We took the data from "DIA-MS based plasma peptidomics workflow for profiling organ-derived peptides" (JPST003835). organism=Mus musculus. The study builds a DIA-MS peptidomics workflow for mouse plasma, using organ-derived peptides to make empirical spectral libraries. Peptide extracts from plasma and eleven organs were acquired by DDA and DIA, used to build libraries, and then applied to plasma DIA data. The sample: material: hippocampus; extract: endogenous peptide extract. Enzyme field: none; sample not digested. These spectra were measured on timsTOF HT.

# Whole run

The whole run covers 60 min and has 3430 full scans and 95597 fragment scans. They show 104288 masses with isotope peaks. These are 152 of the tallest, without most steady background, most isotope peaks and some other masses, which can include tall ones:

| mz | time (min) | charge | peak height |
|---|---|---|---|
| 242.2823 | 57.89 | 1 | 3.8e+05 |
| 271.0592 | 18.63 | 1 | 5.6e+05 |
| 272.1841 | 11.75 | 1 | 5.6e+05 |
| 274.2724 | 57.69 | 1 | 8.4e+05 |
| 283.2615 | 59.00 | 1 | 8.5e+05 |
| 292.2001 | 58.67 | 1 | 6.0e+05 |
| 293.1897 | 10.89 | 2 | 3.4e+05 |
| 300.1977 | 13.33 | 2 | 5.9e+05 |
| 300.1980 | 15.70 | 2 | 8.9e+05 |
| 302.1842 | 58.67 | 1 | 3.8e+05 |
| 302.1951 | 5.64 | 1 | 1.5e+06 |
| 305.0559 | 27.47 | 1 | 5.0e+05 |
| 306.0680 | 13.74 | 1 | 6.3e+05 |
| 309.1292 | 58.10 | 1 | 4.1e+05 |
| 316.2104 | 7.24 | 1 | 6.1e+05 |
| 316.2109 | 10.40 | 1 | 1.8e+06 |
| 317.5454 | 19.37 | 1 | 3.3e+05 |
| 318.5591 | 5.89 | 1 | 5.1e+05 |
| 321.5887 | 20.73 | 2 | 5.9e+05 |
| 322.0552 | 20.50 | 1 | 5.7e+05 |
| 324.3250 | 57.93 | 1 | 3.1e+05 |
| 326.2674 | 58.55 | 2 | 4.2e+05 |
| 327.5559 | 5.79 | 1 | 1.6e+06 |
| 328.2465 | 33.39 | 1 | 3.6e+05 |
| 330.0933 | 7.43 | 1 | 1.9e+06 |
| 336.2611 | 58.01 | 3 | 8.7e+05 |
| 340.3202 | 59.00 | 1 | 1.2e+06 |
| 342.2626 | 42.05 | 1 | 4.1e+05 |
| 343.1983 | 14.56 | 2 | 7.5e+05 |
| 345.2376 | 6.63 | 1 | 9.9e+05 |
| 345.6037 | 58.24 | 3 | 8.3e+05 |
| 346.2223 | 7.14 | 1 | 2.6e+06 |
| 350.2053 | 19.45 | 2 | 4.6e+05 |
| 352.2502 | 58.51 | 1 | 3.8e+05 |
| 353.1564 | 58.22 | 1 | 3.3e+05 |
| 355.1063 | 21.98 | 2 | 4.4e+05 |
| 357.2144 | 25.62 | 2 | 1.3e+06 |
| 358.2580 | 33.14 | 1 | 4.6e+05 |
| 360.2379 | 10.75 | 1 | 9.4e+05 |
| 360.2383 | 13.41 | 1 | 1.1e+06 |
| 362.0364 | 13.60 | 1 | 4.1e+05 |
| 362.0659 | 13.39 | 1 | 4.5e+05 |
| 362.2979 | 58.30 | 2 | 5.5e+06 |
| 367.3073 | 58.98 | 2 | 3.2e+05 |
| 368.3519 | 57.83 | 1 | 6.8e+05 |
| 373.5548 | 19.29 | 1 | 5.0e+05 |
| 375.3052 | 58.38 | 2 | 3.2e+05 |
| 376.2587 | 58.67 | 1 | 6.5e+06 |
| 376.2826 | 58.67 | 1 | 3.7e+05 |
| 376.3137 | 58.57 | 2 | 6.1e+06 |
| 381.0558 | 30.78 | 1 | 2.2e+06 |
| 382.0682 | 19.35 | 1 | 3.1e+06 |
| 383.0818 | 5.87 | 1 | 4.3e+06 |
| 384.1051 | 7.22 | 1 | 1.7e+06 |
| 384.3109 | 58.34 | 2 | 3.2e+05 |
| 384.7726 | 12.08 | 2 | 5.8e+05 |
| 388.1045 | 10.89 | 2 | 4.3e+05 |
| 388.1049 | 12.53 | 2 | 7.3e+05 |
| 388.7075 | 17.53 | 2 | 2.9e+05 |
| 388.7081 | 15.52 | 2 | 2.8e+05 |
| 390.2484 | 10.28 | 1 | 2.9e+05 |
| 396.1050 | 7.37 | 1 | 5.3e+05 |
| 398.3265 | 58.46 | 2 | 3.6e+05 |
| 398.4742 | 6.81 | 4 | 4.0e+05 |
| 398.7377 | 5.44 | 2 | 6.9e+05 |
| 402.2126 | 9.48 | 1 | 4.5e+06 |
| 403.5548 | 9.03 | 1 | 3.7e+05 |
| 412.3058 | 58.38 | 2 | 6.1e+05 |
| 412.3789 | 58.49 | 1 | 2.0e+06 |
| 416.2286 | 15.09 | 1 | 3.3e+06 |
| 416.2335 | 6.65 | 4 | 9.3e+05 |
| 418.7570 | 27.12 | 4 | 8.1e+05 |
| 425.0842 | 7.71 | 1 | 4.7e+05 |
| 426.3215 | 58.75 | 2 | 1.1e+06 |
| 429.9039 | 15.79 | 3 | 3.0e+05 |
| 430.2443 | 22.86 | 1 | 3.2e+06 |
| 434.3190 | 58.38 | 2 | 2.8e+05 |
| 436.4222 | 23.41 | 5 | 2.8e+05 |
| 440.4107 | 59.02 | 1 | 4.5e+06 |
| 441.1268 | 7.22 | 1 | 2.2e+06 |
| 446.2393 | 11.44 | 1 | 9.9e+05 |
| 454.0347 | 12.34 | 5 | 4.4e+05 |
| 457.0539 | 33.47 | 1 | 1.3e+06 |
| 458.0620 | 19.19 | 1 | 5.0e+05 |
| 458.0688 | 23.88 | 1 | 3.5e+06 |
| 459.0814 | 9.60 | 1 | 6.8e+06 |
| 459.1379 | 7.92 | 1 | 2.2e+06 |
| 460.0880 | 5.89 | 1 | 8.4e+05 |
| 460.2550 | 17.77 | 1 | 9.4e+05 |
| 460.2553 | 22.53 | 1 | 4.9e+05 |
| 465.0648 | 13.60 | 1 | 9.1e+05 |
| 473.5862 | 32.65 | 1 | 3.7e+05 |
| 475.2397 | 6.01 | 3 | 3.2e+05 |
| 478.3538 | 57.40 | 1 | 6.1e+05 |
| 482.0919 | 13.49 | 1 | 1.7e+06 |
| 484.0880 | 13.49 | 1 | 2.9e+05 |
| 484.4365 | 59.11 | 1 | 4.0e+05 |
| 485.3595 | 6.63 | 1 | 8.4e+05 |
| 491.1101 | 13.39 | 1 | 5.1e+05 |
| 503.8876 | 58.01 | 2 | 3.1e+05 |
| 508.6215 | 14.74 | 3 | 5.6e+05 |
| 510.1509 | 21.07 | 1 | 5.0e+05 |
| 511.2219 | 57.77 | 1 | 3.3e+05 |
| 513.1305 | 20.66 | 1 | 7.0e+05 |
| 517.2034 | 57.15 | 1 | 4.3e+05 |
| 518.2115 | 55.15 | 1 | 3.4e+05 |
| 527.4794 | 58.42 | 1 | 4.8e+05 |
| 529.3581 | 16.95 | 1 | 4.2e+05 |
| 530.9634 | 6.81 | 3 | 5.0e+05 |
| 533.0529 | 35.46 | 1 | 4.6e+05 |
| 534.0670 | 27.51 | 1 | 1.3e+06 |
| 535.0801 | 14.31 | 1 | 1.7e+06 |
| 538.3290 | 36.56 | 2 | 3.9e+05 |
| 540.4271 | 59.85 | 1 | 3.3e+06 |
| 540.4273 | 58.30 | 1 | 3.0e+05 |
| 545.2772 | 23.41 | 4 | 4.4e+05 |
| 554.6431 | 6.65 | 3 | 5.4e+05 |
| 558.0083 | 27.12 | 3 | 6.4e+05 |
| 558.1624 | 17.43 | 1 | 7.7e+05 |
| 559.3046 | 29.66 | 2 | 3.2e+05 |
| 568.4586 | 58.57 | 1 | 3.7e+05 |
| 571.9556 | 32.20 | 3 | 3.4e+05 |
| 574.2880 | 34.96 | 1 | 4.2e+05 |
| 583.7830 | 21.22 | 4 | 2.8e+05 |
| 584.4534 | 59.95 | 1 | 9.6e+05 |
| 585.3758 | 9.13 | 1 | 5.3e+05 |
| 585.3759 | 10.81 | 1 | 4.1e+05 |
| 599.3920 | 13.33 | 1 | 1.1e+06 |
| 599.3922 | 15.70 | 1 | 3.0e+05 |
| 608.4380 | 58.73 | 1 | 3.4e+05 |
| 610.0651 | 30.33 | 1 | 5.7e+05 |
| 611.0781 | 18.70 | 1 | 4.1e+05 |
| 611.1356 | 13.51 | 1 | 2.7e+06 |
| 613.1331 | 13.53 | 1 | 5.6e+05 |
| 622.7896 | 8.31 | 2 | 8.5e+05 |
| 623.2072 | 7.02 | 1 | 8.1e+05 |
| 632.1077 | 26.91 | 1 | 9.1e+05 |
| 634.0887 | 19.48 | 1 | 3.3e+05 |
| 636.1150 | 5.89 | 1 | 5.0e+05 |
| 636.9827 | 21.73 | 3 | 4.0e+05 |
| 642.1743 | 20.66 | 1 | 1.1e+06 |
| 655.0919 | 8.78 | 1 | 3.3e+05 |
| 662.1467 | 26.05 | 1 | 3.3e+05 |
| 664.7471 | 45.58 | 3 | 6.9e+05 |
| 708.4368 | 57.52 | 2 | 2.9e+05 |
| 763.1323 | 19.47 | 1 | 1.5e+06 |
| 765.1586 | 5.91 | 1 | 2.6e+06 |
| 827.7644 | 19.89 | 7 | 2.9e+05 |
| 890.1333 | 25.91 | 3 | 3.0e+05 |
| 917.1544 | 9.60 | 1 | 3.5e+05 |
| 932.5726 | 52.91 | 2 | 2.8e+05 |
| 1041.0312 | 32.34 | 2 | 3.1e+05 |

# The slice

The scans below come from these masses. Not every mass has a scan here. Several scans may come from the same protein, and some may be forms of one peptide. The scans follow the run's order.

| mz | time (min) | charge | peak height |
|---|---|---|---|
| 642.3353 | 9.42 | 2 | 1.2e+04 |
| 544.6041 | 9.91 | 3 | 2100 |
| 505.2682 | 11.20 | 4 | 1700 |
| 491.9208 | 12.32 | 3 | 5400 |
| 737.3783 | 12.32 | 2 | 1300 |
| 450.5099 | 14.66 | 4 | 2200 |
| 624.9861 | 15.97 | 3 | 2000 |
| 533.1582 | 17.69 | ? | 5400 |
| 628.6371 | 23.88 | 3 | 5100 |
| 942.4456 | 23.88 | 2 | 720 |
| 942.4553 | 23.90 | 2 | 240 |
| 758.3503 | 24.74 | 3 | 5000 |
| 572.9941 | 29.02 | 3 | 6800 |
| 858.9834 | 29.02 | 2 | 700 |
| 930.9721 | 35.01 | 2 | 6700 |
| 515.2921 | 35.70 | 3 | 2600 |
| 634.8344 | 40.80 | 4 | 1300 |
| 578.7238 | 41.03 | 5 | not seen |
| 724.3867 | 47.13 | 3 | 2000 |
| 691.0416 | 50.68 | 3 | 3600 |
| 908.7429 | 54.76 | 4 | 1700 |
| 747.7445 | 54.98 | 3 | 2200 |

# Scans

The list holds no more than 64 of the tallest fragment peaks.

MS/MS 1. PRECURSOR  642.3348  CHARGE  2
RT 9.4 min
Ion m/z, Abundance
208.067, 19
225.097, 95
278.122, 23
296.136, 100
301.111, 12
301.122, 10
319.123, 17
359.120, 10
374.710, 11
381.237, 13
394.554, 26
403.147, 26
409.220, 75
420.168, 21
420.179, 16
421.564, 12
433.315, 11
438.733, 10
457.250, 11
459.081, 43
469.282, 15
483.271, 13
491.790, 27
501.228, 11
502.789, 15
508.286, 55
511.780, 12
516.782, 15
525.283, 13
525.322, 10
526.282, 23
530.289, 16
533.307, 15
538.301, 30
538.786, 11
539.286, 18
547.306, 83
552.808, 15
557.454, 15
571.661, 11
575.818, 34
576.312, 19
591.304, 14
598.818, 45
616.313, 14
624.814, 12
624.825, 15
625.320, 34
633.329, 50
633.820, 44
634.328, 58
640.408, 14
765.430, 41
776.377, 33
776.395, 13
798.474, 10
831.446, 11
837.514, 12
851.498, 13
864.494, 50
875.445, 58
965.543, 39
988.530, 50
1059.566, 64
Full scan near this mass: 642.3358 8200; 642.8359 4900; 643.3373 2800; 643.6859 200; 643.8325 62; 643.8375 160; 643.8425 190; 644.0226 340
Ions assigned:
  319.123 y3 +QGD
  420.168 y4 +T
  776.377 y7 +KEV
  875.445 y8 +V
  988.530 y9 +I
  1059.566 y10 +A
  530.289 y10++
  598.818 y11++ +H
  225.097 b2 +SH
  296.136 b3 +A
  409.220 b4 +I
  508.286 b5 +V
  765.430 b7 +KE
  864.494 b8 +V
  965.543 b9 +T
  483.271 b9++
  547.306 b10++ +Q
  575.818 b11++ +G
  301.111 y3-H2O
  403.147 y4-NH3
  501.228 y5-H2O
  278.122 b3-H2O
  538.301 b10-H2O++
  538.786 b10-NH3++
  633.329 prec-H2O++
  633.820 prec-NH3++
  634.328 prec-NH3++ isotope
Candidates:
1. SHAIVKEVTQGD - 99%
Protein: Neurofilament medium polypeptide (Nefm, P08553)

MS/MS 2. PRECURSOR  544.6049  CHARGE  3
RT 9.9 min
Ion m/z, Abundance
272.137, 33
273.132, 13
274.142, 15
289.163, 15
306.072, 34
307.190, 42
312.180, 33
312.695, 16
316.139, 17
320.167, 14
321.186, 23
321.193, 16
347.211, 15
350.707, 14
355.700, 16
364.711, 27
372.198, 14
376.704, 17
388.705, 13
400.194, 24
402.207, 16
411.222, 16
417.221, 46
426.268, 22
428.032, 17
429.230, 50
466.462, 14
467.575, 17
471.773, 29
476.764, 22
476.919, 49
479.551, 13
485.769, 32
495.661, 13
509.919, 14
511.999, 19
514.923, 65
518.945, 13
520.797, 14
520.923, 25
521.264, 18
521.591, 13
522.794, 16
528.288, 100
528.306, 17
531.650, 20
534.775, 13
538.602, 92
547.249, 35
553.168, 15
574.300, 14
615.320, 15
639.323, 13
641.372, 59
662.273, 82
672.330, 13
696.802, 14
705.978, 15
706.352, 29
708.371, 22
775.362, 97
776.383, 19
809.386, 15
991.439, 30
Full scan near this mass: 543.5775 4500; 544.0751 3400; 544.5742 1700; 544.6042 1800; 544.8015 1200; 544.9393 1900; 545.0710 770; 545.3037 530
Ions assigned:
  547.249 y5
  662.273 y6 +D
  775.362 y7 +L
  991.439 y9 +SE
  272.137 b2 +RD
  400.194 b3 +Q
  528.288 b4 +K
  641.372 b5 +L
  321.193 b5++
  364.711 b6++ +S
  429.230 b7++ +E
  485.769 b8++ +L
  672.330 y12-NH3++
  312.180 b5-H2O++
  355.700 b6-H2O++
  476.764 b8-H2O++
  534.775 b9-NH3++
  372.198 a3
  538.602 prec-H2O+++
Candidates:
1. RDQKLSELDDRADA - 99%
Protein: Vesicle-associated membrane protein 2 (Vamp2, P63044) (or a close relative)

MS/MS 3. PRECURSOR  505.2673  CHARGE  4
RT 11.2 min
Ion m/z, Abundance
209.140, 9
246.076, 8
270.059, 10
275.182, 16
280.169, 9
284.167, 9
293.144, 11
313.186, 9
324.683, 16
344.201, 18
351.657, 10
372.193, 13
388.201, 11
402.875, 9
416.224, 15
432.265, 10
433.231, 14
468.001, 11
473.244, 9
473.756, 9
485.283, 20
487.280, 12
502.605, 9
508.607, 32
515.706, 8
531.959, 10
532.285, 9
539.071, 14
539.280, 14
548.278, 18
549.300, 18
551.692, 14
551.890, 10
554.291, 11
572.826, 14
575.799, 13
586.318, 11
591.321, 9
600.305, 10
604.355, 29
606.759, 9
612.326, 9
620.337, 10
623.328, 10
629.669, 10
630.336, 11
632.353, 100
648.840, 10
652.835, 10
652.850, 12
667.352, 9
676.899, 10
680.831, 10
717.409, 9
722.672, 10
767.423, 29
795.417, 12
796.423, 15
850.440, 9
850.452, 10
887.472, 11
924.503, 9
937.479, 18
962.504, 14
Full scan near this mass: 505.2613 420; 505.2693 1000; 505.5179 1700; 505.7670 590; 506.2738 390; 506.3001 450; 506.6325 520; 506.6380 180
Ions assigned:
  850.440 y7
  937.479 y8 +S
  548.278 y10++ +GT
  612.326 y11++ +K
  372.193 b3 +TRN
  485.283 b4 +I
  632.353 b5 +F
  795.417 b6 +Y
  531.959 b14+++
  586.318 b15+++ +Y
  539.280 y10-H2O++
  962.504 b8-H2O
  532.285 b9-H2O++
  575.799 b10-H2O++
  344.201 a3
  604.355 a5
  767.423 a6
  717.409 int. PTRAYK
Candidates:
1. TRNIFYKGTSPTRAYKD - 99%
Protein: Phospholipid phosphatase-related protein type 4 (Plppr4, Q7TME0)

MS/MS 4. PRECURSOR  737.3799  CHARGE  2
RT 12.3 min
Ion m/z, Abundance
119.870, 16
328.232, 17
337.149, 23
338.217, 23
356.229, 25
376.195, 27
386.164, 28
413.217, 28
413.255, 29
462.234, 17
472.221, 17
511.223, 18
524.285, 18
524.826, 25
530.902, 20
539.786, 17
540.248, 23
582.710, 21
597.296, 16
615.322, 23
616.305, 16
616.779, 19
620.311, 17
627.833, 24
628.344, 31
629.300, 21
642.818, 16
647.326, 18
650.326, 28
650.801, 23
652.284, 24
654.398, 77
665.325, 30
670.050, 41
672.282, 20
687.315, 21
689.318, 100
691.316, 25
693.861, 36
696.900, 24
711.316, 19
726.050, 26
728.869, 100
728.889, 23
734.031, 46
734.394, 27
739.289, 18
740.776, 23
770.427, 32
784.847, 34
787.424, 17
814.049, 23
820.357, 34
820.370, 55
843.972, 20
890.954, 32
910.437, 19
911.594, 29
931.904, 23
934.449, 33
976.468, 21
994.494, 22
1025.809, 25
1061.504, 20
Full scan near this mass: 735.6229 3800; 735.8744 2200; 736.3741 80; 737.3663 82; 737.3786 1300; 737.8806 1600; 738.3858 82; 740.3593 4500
Ions assigned:
  376.195 y3 +RNS
  689.318 y6 +PSE
  820.357 y7 +M
  1061.504 y9 +QL
  616.779 y11++ +NG
  356.229 b3 +KLN
  413.255 b4 +G
  654.398 b6 +QL
  627.833 b11++
  672.282 y6-NH3
  338.217 b3-H2O
  524.285 b5-NH3
  328.232 a3
  728.869 prec-NH3++
  413.217 int. LNGQ
Candidates:
1. KLNGQLMPSERNS - 99%
Protein: Krev interaction trapped protein 1 (Krit1, Q6S5J6)

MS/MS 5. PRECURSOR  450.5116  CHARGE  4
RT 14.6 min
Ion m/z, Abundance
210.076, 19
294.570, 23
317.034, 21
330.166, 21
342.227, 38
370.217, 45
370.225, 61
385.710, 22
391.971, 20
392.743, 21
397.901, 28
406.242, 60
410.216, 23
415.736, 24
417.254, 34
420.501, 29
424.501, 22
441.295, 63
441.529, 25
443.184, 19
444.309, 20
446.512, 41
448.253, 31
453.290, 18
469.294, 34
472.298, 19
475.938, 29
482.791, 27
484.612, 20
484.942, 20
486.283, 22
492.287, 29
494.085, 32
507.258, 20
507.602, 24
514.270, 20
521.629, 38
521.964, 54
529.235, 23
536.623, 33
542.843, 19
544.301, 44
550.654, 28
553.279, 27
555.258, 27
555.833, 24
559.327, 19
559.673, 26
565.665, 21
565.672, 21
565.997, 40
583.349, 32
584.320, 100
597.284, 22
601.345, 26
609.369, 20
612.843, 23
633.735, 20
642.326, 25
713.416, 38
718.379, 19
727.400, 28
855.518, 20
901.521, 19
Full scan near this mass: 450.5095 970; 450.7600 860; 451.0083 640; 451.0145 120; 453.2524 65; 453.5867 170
Ions assigned:
  544.301 y9++
  370.217 b3 +RVN
  469.294 b4 +V
  584.320 b5 +D
  406.242 b7++ +KV
  484.942 b12+++
  718.379 b12-NH3++
  342.227 a3
  441.295 a4
Candidates:
1. RVNVDKVLERDQKLS - 90%
Protein: Vesicle-associated membrane protein 2 (Vamp2, P63044) (or a close relative)

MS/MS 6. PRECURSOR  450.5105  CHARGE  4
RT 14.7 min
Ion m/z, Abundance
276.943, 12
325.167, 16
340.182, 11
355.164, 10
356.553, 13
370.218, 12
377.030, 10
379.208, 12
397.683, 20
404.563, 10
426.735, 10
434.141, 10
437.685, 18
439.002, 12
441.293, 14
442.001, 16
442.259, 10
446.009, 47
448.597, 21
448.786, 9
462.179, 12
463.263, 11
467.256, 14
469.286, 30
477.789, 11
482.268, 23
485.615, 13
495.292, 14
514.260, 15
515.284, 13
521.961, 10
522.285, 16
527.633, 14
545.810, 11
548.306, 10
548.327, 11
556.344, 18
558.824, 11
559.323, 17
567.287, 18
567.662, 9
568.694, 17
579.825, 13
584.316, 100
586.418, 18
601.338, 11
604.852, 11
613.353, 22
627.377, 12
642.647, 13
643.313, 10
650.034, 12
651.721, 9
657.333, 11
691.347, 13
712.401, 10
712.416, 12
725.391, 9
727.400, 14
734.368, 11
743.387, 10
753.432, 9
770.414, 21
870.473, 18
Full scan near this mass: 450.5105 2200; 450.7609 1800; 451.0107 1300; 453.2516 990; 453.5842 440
The same precursor as scan 5 and at about the same time. Shared peaks include scan 5's b3, b4 and b5.
Ions assigned:
  515.284 y13+++
  548.306 y14+++ +V
  370.218 b3 +RVN
  469.286 b4 +V
  584.316 b5 +D
  527.633 b13+++
  567.287 b5-NH3
  441.293 a4
  446.009 prec-H2O++++
  514.260 int. LERD
Candidates:
1. RVNVDKVLERDQKLS - 99%
Protein: Vesicle-associated membrane protein 2 (Vamp2, P63044) (or a close relative)

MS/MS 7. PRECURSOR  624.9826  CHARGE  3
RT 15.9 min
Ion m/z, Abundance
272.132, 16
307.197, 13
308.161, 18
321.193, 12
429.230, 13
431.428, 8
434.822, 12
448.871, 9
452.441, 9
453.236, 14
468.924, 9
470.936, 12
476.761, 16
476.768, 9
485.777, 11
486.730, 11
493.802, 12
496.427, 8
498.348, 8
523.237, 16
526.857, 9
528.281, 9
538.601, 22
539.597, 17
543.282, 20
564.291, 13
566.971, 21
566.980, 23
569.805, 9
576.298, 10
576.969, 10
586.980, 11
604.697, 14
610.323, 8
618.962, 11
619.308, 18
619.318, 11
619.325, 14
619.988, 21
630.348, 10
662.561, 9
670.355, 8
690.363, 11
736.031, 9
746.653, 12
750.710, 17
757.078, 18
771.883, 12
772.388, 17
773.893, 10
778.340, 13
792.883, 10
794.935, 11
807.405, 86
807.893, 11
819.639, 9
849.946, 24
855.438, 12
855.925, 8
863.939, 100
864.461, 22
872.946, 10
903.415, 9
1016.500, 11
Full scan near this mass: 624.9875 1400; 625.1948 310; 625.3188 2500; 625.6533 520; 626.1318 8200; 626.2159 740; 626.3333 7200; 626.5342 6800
Compared with scan 2, this peptide measures about 241.13 Da heavier. The peaks in common include scan 2's b2, b4, b5++, b7++ and b8++. Shifted by that mass: that scan's y6 to 903.415 (y8 here), y7 to 1016.500 (y9 here).
Ions assigned:
  903.415 y8
  1016.500 y9 +L
  272.132 b2 +RD
  528.281 b4 +QK
  321.193 b5++ +L
  429.230 b7++ +SE
  485.777 b8++ +L
  543.282 b9++ +D
  771.883 b13++
  807.405 b14++ +A
  863.939 b15++ +L
  792.883 y14-NH3++
  476.761 b8-H2O++
  855.438 b15-NH3++
  619.308 prec-NH3+++
  772.388 b13++ isotope
Candidates:
1. RDQKLSELDDRADALQ - 99%
Protein: Vesicle-associated membrane protein 2 (Vamp2, P63044) (or a close relative)

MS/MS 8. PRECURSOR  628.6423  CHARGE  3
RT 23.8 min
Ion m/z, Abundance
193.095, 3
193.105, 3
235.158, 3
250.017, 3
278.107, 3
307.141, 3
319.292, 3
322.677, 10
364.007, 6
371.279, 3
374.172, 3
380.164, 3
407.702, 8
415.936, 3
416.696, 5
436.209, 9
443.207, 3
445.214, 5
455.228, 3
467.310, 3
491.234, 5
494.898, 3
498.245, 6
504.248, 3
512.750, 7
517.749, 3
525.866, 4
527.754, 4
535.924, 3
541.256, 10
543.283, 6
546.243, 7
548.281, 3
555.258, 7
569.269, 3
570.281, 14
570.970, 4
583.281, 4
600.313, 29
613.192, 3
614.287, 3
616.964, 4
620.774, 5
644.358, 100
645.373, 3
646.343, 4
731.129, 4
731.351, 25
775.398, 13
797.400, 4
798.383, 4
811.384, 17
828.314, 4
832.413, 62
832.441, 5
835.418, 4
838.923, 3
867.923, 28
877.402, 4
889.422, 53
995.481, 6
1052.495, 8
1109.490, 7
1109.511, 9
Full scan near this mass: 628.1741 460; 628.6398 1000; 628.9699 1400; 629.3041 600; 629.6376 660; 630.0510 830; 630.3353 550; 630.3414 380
Ions assigned:
  644.358 y5
  322.677 y5++
  775.398 y6 +M
  995.481 y8 +YG
  498.245 y8++
  543.283 b6
  600.313 b7 +G
  731.351 b8 +M
  832.413 b9 +T
  416.696 b9++
  889.422 b10 +G
  445.214 b10++
  1052.495 b11 +Y
  1109.511 b12 +G
  555.258 b12++
  620.774 b13++ +M
  811.384 b16++ +PRQ
  867.923 b17++ +I
  374.172 y3-NH3
  455.228 b5-NH3
  583.281 b7-NH3
  407.702 b9-H2O++
  436.209 b10-H2O++
  517.749 b11-H2O++
  546.243 b12-H2O++
Candidates:
1. KGASQAGMTGYGMPRQIM - 90%
Protein: Transgelin-3 (Tagln3, Q9R1Q8)

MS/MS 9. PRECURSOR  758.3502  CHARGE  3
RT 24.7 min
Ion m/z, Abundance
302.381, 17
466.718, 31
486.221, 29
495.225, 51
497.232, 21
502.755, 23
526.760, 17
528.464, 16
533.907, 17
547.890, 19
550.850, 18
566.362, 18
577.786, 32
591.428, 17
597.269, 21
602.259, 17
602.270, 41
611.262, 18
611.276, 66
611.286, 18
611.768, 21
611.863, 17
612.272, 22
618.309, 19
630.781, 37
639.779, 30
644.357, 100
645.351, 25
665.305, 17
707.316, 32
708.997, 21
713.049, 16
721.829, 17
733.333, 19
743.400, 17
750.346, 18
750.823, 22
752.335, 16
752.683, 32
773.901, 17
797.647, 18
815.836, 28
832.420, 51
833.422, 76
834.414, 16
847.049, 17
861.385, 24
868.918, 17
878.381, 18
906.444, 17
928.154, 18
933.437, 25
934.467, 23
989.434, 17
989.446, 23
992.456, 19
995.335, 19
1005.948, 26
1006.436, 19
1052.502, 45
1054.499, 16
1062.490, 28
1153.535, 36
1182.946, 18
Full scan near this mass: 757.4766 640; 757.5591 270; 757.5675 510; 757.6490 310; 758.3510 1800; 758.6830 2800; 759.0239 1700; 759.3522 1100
Compared with scan 8, this peptide measures about 389.12 Da heavier. The peaks in common include that scan's y5. Shifted by that mass, divided by the ion's charge: scan 8's b7 to 989.446 (b11 here), b10++ to 639.779 (b14++ here), b16++ to 1005.948 (b20++ here), b17++ to 1062.490 (b21++ here).
Ions assigned:
  644.357 y5
  832.420 y7 +GM
  1052.502 y9 +GY
  526.760 y9++
  1153.535 y10 +T
  733.333 b8
  861.385 b9 +Q
  466.718 b10++ +A
  989.446 b11 +G
  495.225 b11++
  611.276 b13++ +MT
  639.779 b14++ +G
  1005.948 b20++
  1062.490 b21++ +I
  933.437 y18-H2O++
  486.221 b11-H2O++
  602.270 b13-H2O++
  630.781 b14-H2O++
  752.335 prec-H2O+++
  752.683 prec-NH3+++
Candidates:
1. MGSNKGASQAGMTGYGMPRQIM - 99%
Protein: Transgelin-3 (Tagln3, Q9R1Q8)

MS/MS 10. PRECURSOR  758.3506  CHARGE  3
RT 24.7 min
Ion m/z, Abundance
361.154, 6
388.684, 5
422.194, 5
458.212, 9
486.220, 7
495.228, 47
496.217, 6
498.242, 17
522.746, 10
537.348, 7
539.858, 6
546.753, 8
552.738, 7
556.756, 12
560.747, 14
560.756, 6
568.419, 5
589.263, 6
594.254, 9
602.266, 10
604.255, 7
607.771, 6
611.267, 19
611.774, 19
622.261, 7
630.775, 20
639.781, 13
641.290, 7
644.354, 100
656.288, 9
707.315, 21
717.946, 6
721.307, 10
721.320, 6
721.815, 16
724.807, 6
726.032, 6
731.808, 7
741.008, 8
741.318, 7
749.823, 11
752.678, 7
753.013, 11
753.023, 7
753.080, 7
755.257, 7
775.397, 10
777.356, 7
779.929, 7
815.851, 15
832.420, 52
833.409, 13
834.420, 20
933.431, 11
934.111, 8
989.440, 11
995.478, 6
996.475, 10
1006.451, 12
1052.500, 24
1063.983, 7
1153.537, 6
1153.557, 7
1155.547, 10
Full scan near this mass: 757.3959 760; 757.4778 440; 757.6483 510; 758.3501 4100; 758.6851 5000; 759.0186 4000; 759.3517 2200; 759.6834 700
The same precursor as scan 9 and at about the same time. Recurring here: that scan's b11, b11++, b13++, b14++, y5, y7, y9 and y10.
Ions assigned:
  644.354 y5
  775.397 y6 +M
  832.420 y7 +G
  995.478 y8 +Y
  498.242 y8++
  1052.500 y9 +G
  1153.557 y10 +T
  989.440 b11
  495.228 b11++
  560.747 b12++ +M
  611.267 b13++ +T
  639.781 b14++ +G
  721.320 b15++ +Y
  749.823 b16++ +G
  933.431 y18-H2O++
  422.194 b9-H2O++
  486.220 b11-H2O++
  602.266 b13-H2O++
  630.775 b14-H2O++
  741.318 b16-NH3++
  752.678 prec-NH3+++
  361.154 int. AGMT
  611.774 b13++ isotope
  753.013 prec-NH3+++ isotope
Candidates:
1. MGSNKGASQAGMTGYGMPRQIM - 90%
Protein: Transgelin-3 (Tagln3, Q9R1Q8)

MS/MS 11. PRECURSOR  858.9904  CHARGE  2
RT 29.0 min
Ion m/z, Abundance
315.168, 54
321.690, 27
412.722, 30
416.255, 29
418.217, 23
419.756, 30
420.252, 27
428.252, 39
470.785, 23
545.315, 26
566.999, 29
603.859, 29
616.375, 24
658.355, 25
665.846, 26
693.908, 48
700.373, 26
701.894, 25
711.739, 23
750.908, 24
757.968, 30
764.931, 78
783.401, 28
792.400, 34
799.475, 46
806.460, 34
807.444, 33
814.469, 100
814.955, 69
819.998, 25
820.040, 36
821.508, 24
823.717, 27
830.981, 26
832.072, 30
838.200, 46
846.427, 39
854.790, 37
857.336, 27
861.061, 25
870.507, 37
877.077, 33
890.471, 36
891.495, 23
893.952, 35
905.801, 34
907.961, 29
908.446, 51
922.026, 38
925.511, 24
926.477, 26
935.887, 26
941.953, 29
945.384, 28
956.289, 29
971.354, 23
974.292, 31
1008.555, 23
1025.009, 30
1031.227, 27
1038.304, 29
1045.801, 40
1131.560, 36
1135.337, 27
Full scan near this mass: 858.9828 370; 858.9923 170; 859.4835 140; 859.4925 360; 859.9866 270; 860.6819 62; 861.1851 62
Ions assigned:
  416.255 y4
  658.355 y6 +NQ
  315.168 b3 +SQV
  428.252 b4 +I
  799.475 b7 +KDK
  764.931 b13++
  814.469 b14++ +V
  806.460 y14-H2O++
Candidates:
1. SQVIKDKLFNQINVA - 95%
Protein: COP9 signalosome complex subunit 5 (Cops5, O35864)

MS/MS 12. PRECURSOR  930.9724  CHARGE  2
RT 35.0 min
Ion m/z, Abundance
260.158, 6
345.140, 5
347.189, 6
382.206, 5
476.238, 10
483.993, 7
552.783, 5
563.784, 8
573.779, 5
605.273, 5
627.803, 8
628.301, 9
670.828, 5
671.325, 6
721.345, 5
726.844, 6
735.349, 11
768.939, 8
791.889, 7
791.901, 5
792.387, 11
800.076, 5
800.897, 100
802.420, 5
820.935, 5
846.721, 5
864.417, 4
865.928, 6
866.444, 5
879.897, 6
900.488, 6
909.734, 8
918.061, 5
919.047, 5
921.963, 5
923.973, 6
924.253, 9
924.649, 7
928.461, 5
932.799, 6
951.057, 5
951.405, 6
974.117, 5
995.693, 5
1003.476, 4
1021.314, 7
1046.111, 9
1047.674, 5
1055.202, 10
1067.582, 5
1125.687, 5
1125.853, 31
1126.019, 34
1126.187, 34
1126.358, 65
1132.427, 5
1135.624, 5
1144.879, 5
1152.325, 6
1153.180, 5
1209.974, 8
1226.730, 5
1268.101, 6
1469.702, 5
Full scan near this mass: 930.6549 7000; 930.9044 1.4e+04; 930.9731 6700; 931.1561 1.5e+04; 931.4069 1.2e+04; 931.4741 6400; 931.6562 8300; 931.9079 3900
Ions assigned:
  260.158 y2 +QL
  347.189 y3 +S
  476.238 y4 +E
  605.273 y5 +E
  800.897 y14++
  791.889 y14-H2O++
  792.387 b14-H2O++
  921.963 prec-H2O++
  345.140 int. ESQ
  382.206 int. PGLN
Candidates:
1. FIPGLNRSLEEEESQL - 90%
Protein: General receptor for phosphoinositides 1-associated scaffold protein (Tamalin, Q9JJA9)

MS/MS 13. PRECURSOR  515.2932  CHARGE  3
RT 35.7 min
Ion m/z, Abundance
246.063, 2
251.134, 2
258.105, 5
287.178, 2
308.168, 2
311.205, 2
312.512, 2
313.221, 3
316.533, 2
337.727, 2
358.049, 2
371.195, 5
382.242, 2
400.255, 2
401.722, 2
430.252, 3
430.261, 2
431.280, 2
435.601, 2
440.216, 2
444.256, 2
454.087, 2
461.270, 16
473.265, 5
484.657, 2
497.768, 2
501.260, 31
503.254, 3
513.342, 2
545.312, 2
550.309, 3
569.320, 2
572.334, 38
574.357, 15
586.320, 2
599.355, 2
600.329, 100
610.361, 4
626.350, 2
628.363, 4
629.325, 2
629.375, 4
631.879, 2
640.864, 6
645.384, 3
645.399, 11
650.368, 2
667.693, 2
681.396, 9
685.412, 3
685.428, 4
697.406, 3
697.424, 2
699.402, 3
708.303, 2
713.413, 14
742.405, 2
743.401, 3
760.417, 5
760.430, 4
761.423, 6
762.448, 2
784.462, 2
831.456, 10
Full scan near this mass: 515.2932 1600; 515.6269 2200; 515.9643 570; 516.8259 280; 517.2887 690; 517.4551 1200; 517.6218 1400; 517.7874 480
Ions assigned:
  461.270 y4
  574.357 y5 +L
  645.399 y6 +A
  760.417 y7 +D
  831.456 y8 +A
  501.260 b4
  251.134 b4++
  600.329 b5 +V
  713.413 b6 +L
  628.363 y6-NH3
  742.405 y7-H2O
  743.401 y7-NH3
  640.864 b12-H2O++
  697.406 b13-H2O++
  473.265 a4
  572.334 a5
  313.221 int. ALK
  371.195 int. LADA
  400.255 int. ALKS
Candidates:
1. VRMNVLADALKSIN - 99%
Protein: Small ribosomal subunit protein uS8 (Rps15a, P62245)

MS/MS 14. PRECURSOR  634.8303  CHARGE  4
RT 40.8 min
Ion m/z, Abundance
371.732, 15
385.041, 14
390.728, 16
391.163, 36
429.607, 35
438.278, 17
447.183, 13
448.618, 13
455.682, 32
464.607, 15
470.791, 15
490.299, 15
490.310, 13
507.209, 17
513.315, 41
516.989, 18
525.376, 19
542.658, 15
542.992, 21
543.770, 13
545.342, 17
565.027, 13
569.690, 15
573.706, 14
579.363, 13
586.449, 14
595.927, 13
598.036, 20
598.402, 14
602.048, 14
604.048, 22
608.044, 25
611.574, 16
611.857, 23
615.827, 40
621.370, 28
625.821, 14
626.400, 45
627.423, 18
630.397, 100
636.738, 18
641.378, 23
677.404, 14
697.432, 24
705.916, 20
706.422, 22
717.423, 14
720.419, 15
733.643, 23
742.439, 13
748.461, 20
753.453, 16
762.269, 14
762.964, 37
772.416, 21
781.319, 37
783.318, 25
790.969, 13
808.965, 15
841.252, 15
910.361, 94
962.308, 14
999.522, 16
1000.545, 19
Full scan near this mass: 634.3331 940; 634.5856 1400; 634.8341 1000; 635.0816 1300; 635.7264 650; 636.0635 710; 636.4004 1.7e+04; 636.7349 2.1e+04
Ions assigned: no assignments
Candidates: no confident match

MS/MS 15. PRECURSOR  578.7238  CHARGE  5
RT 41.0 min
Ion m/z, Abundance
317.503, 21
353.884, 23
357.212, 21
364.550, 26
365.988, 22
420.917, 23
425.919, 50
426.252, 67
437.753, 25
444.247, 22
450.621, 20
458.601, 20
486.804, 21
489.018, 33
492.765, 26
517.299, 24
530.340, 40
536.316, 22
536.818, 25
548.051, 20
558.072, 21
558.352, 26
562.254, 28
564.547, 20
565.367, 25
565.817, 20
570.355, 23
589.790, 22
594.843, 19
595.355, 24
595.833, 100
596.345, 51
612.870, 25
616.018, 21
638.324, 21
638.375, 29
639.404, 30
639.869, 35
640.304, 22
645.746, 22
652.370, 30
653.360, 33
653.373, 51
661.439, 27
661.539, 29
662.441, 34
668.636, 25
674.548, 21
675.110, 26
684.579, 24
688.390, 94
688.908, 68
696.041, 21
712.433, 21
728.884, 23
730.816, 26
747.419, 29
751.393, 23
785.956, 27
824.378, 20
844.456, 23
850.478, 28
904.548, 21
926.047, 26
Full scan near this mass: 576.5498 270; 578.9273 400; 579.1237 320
Ions assigned:
  661.439 y5
  904.548 y7 +KD
  596.345 y9++ +WT
  639.869 y10++ +S
  688.390 y11++ +P
  850.478 y14++ +LPN
  444.247 b4
  595.833 b10++
  652.370 b11++ +L
  357.212 int. EKV
Candidates:
1. SEKVIRKDYALPNPSWTKDLRLLF - 90%
Protein: Acyl-coenzyme A thioesterase THEM4 (Them4, Q3UUI3)

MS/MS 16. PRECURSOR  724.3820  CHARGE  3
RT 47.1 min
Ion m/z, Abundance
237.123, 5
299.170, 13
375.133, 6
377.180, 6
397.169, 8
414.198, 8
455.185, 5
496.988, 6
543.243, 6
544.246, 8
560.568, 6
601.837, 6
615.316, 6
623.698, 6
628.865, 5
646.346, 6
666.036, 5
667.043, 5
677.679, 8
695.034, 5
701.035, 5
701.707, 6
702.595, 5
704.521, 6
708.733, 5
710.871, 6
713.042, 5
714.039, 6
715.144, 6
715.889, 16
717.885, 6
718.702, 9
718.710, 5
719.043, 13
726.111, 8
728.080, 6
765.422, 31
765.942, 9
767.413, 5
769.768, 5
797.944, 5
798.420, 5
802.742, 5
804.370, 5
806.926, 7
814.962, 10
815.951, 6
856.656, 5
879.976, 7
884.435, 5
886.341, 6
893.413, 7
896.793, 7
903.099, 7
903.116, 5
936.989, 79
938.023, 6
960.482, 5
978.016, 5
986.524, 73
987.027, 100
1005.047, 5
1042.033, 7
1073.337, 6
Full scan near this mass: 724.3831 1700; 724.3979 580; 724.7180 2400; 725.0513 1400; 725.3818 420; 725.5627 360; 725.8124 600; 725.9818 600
Ions assigned:
  601.837 y10++
  715.889 y12++ +DI
  765.422 y13++ +V
  814.962 y14++ +V
  936.989 y16++ +DE
  986.524 y17++ +V
  299.170 b3 +AQV
  414.198 b4 +D
  543.243 b5 +E
  978.016 y17-NH3++
  1042.033 y18-NH3++
  397.169 b4-NH3
  718.710 prec-NH3+++
  719.043 prec-NH3+++ isotope
  987.027 y17++ isotope
Candidates:
1. AQVDEVVDIMRVNVDKVLE - 90%
Protein: Vesicle-associated membrane protein 2 (Vamp2, P63044)

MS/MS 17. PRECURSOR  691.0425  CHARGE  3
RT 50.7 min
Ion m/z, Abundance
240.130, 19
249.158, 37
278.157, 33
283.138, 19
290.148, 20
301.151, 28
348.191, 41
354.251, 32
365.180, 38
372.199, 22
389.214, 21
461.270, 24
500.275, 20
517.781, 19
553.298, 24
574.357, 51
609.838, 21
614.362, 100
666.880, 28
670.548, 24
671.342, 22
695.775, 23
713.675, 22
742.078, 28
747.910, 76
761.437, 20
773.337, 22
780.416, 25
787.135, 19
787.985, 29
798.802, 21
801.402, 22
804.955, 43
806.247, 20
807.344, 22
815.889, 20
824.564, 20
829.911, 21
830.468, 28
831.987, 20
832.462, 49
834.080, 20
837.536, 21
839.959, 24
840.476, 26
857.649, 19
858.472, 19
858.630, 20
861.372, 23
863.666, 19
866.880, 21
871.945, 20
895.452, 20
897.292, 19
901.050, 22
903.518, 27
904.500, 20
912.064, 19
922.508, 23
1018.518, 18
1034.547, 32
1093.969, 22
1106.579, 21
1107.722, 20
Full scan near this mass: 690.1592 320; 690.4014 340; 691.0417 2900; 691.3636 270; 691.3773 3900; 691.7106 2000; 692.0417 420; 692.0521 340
Ions assigned:
  389.214 y3 +KQN
  614.362 y5 +PK
  761.437 y6 +F
  832.462 y7 +A
  903.518 y8 +A
  1034.547 y9 +M
  517.781 y9++
  553.298 y10++ +A
  609.838 y11++ +L
  747.910 y13++ +YL
  839.959 y15++ +AI
  500.275 y4-NH3
  290.148 int. AAF
  348.191 int. YAI
  354.251 int. PKK
Candidates:
1. GTAYAIYLLAMAAFPKKQN - 99%
Protein: Cytochrome c oxidase subunit 7A2, mitochondrial (Cox7a2, P48771)

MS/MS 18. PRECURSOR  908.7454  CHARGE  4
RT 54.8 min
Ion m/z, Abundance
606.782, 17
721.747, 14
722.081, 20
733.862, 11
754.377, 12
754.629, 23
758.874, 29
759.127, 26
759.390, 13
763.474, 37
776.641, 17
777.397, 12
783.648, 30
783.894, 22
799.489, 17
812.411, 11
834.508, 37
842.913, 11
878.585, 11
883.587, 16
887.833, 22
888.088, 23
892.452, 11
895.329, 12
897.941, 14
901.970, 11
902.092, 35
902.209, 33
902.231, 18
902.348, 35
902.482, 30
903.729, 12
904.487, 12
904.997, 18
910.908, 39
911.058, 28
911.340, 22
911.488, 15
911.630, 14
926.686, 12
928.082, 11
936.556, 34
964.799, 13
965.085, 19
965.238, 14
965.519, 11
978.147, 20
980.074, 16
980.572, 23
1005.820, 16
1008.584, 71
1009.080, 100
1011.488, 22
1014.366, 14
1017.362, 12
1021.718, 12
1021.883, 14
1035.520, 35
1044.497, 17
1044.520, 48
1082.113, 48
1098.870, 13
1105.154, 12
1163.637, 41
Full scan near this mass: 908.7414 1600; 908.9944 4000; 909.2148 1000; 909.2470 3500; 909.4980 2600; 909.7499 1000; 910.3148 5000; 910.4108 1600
Ions assigned: no assignments
Candidates: unknown

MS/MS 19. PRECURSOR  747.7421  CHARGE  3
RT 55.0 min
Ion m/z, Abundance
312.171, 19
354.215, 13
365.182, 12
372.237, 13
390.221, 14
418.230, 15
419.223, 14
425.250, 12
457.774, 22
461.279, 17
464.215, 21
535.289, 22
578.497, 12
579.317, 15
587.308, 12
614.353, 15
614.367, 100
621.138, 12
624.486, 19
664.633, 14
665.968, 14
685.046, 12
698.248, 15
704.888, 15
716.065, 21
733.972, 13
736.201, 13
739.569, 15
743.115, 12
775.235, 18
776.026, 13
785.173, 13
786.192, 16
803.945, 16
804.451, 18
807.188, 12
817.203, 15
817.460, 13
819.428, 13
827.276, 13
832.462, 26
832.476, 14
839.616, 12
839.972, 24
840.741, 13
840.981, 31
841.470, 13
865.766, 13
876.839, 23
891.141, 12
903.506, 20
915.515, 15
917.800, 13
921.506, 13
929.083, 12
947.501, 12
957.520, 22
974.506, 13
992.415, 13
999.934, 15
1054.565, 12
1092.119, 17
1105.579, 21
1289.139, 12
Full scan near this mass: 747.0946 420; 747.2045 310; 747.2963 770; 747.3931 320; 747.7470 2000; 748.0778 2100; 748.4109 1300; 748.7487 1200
Compared with scan 17, this peptide measures about 170.10 Da heavier. Recurring here: scan 17's y5, y7, y8 and y15++.
Ions assigned:
  614.367 y5
  832.462 y7 +AF
  903.506 y8 +A
  1105.579 y10 +AM
  804.451 y14++
  839.972 y15++ +A
  921.506 y16++ +Y
  461.279 int. AIYL
Candidates:
1. LGGTAYAIYLLAMAAFPKKQN - 90%
Protein: Cytochrome c oxidase subunit 7A2, mitochondrial (Cox7a2, P48771)

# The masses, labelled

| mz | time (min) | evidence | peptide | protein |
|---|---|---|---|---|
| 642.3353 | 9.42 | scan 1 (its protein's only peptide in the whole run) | SHAIVKEVTQGD | Nefm (rests on one peptide) |
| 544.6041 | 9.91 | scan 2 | RDQKLSELDDRADA | Vamp2 (or a close relative) |
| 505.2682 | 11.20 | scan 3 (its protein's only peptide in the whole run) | TRNIFYKGTSPTRAYKD | Plppr4 (rests on one peptide) |
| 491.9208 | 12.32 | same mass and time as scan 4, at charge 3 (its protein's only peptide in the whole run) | KLNGQLMPSERNS | Krit1 (rests on one peptide) |
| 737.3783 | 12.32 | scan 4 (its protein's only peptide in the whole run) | KLNGQLMPSERNS | Krit1 (rests on one peptide) |
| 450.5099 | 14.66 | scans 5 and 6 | RVNVDKVLERDQKLS | Vamp2 (or a close relative) |
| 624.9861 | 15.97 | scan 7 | RDQKLSELDDRADALQ | Vamp2 (or a close relative) |
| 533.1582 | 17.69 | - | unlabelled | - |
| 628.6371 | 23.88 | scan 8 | KGASQAGMTGYGMPRQIM | Tagln3 |
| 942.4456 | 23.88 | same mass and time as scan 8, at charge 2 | KGASQAGMTGYGMPRQIM | Tagln3 |
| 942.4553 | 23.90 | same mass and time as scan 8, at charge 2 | KGASQAGMTGYGMPRQIM | Tagln3 |
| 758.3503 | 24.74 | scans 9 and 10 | MGSNKGASQAGMTGYGMPRQIM | Tagln3 |
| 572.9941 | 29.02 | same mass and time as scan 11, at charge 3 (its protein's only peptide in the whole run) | SQVIKDKLFNQINVA | Cops5 (rests on one peptide) |
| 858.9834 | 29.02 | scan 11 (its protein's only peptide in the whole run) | SQVIKDKLFNQINVA | Cops5 (rests on one peptide) |
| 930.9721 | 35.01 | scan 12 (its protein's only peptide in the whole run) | FIPGLNRSLEEEESQL | Tamalin (rests on one peptide) |
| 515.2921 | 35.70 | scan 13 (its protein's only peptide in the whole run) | VRMNVLADALKSIN | Rps15a (rests on one peptide) |
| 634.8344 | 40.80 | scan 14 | unlabelled | - |
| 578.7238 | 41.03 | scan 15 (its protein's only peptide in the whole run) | SEKVIRKDYALPNPSWTKDLRLLF | Them4 (rests on one peptide) |
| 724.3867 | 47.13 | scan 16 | AQVDEVVDIMRVNVDKVLE | Vamp2 |
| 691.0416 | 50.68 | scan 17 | GTAYAIYLLAMAAFPKKQN | Cox7a2 |
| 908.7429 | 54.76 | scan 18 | unlabelled | - |
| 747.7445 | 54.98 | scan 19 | LGGTAYAIYLLAMAAFPKKQN | Cox7a2 |

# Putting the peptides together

- Scans 2, 5, 6, 7 and 16: 4 peptides of Vesicle-associated membrane protein 2 (Vamp2, P63044). These scans cover residues 37-71 of its 116 residues. 3 of the peptides could also come from a close relative.
- Scans 8, 9 and 10: 2 peptides of Transgelin-3 (Tagln3, Q9R1Q8). These scans cover residues 178-199 of its 199 residues.
- Scans 17 and 19: 2 peptides of Cytochrome c oxidase subunit 7A2, mitochondrial (Cox7a2, P48771). These scans cover residues 63-83 of its 83 residues.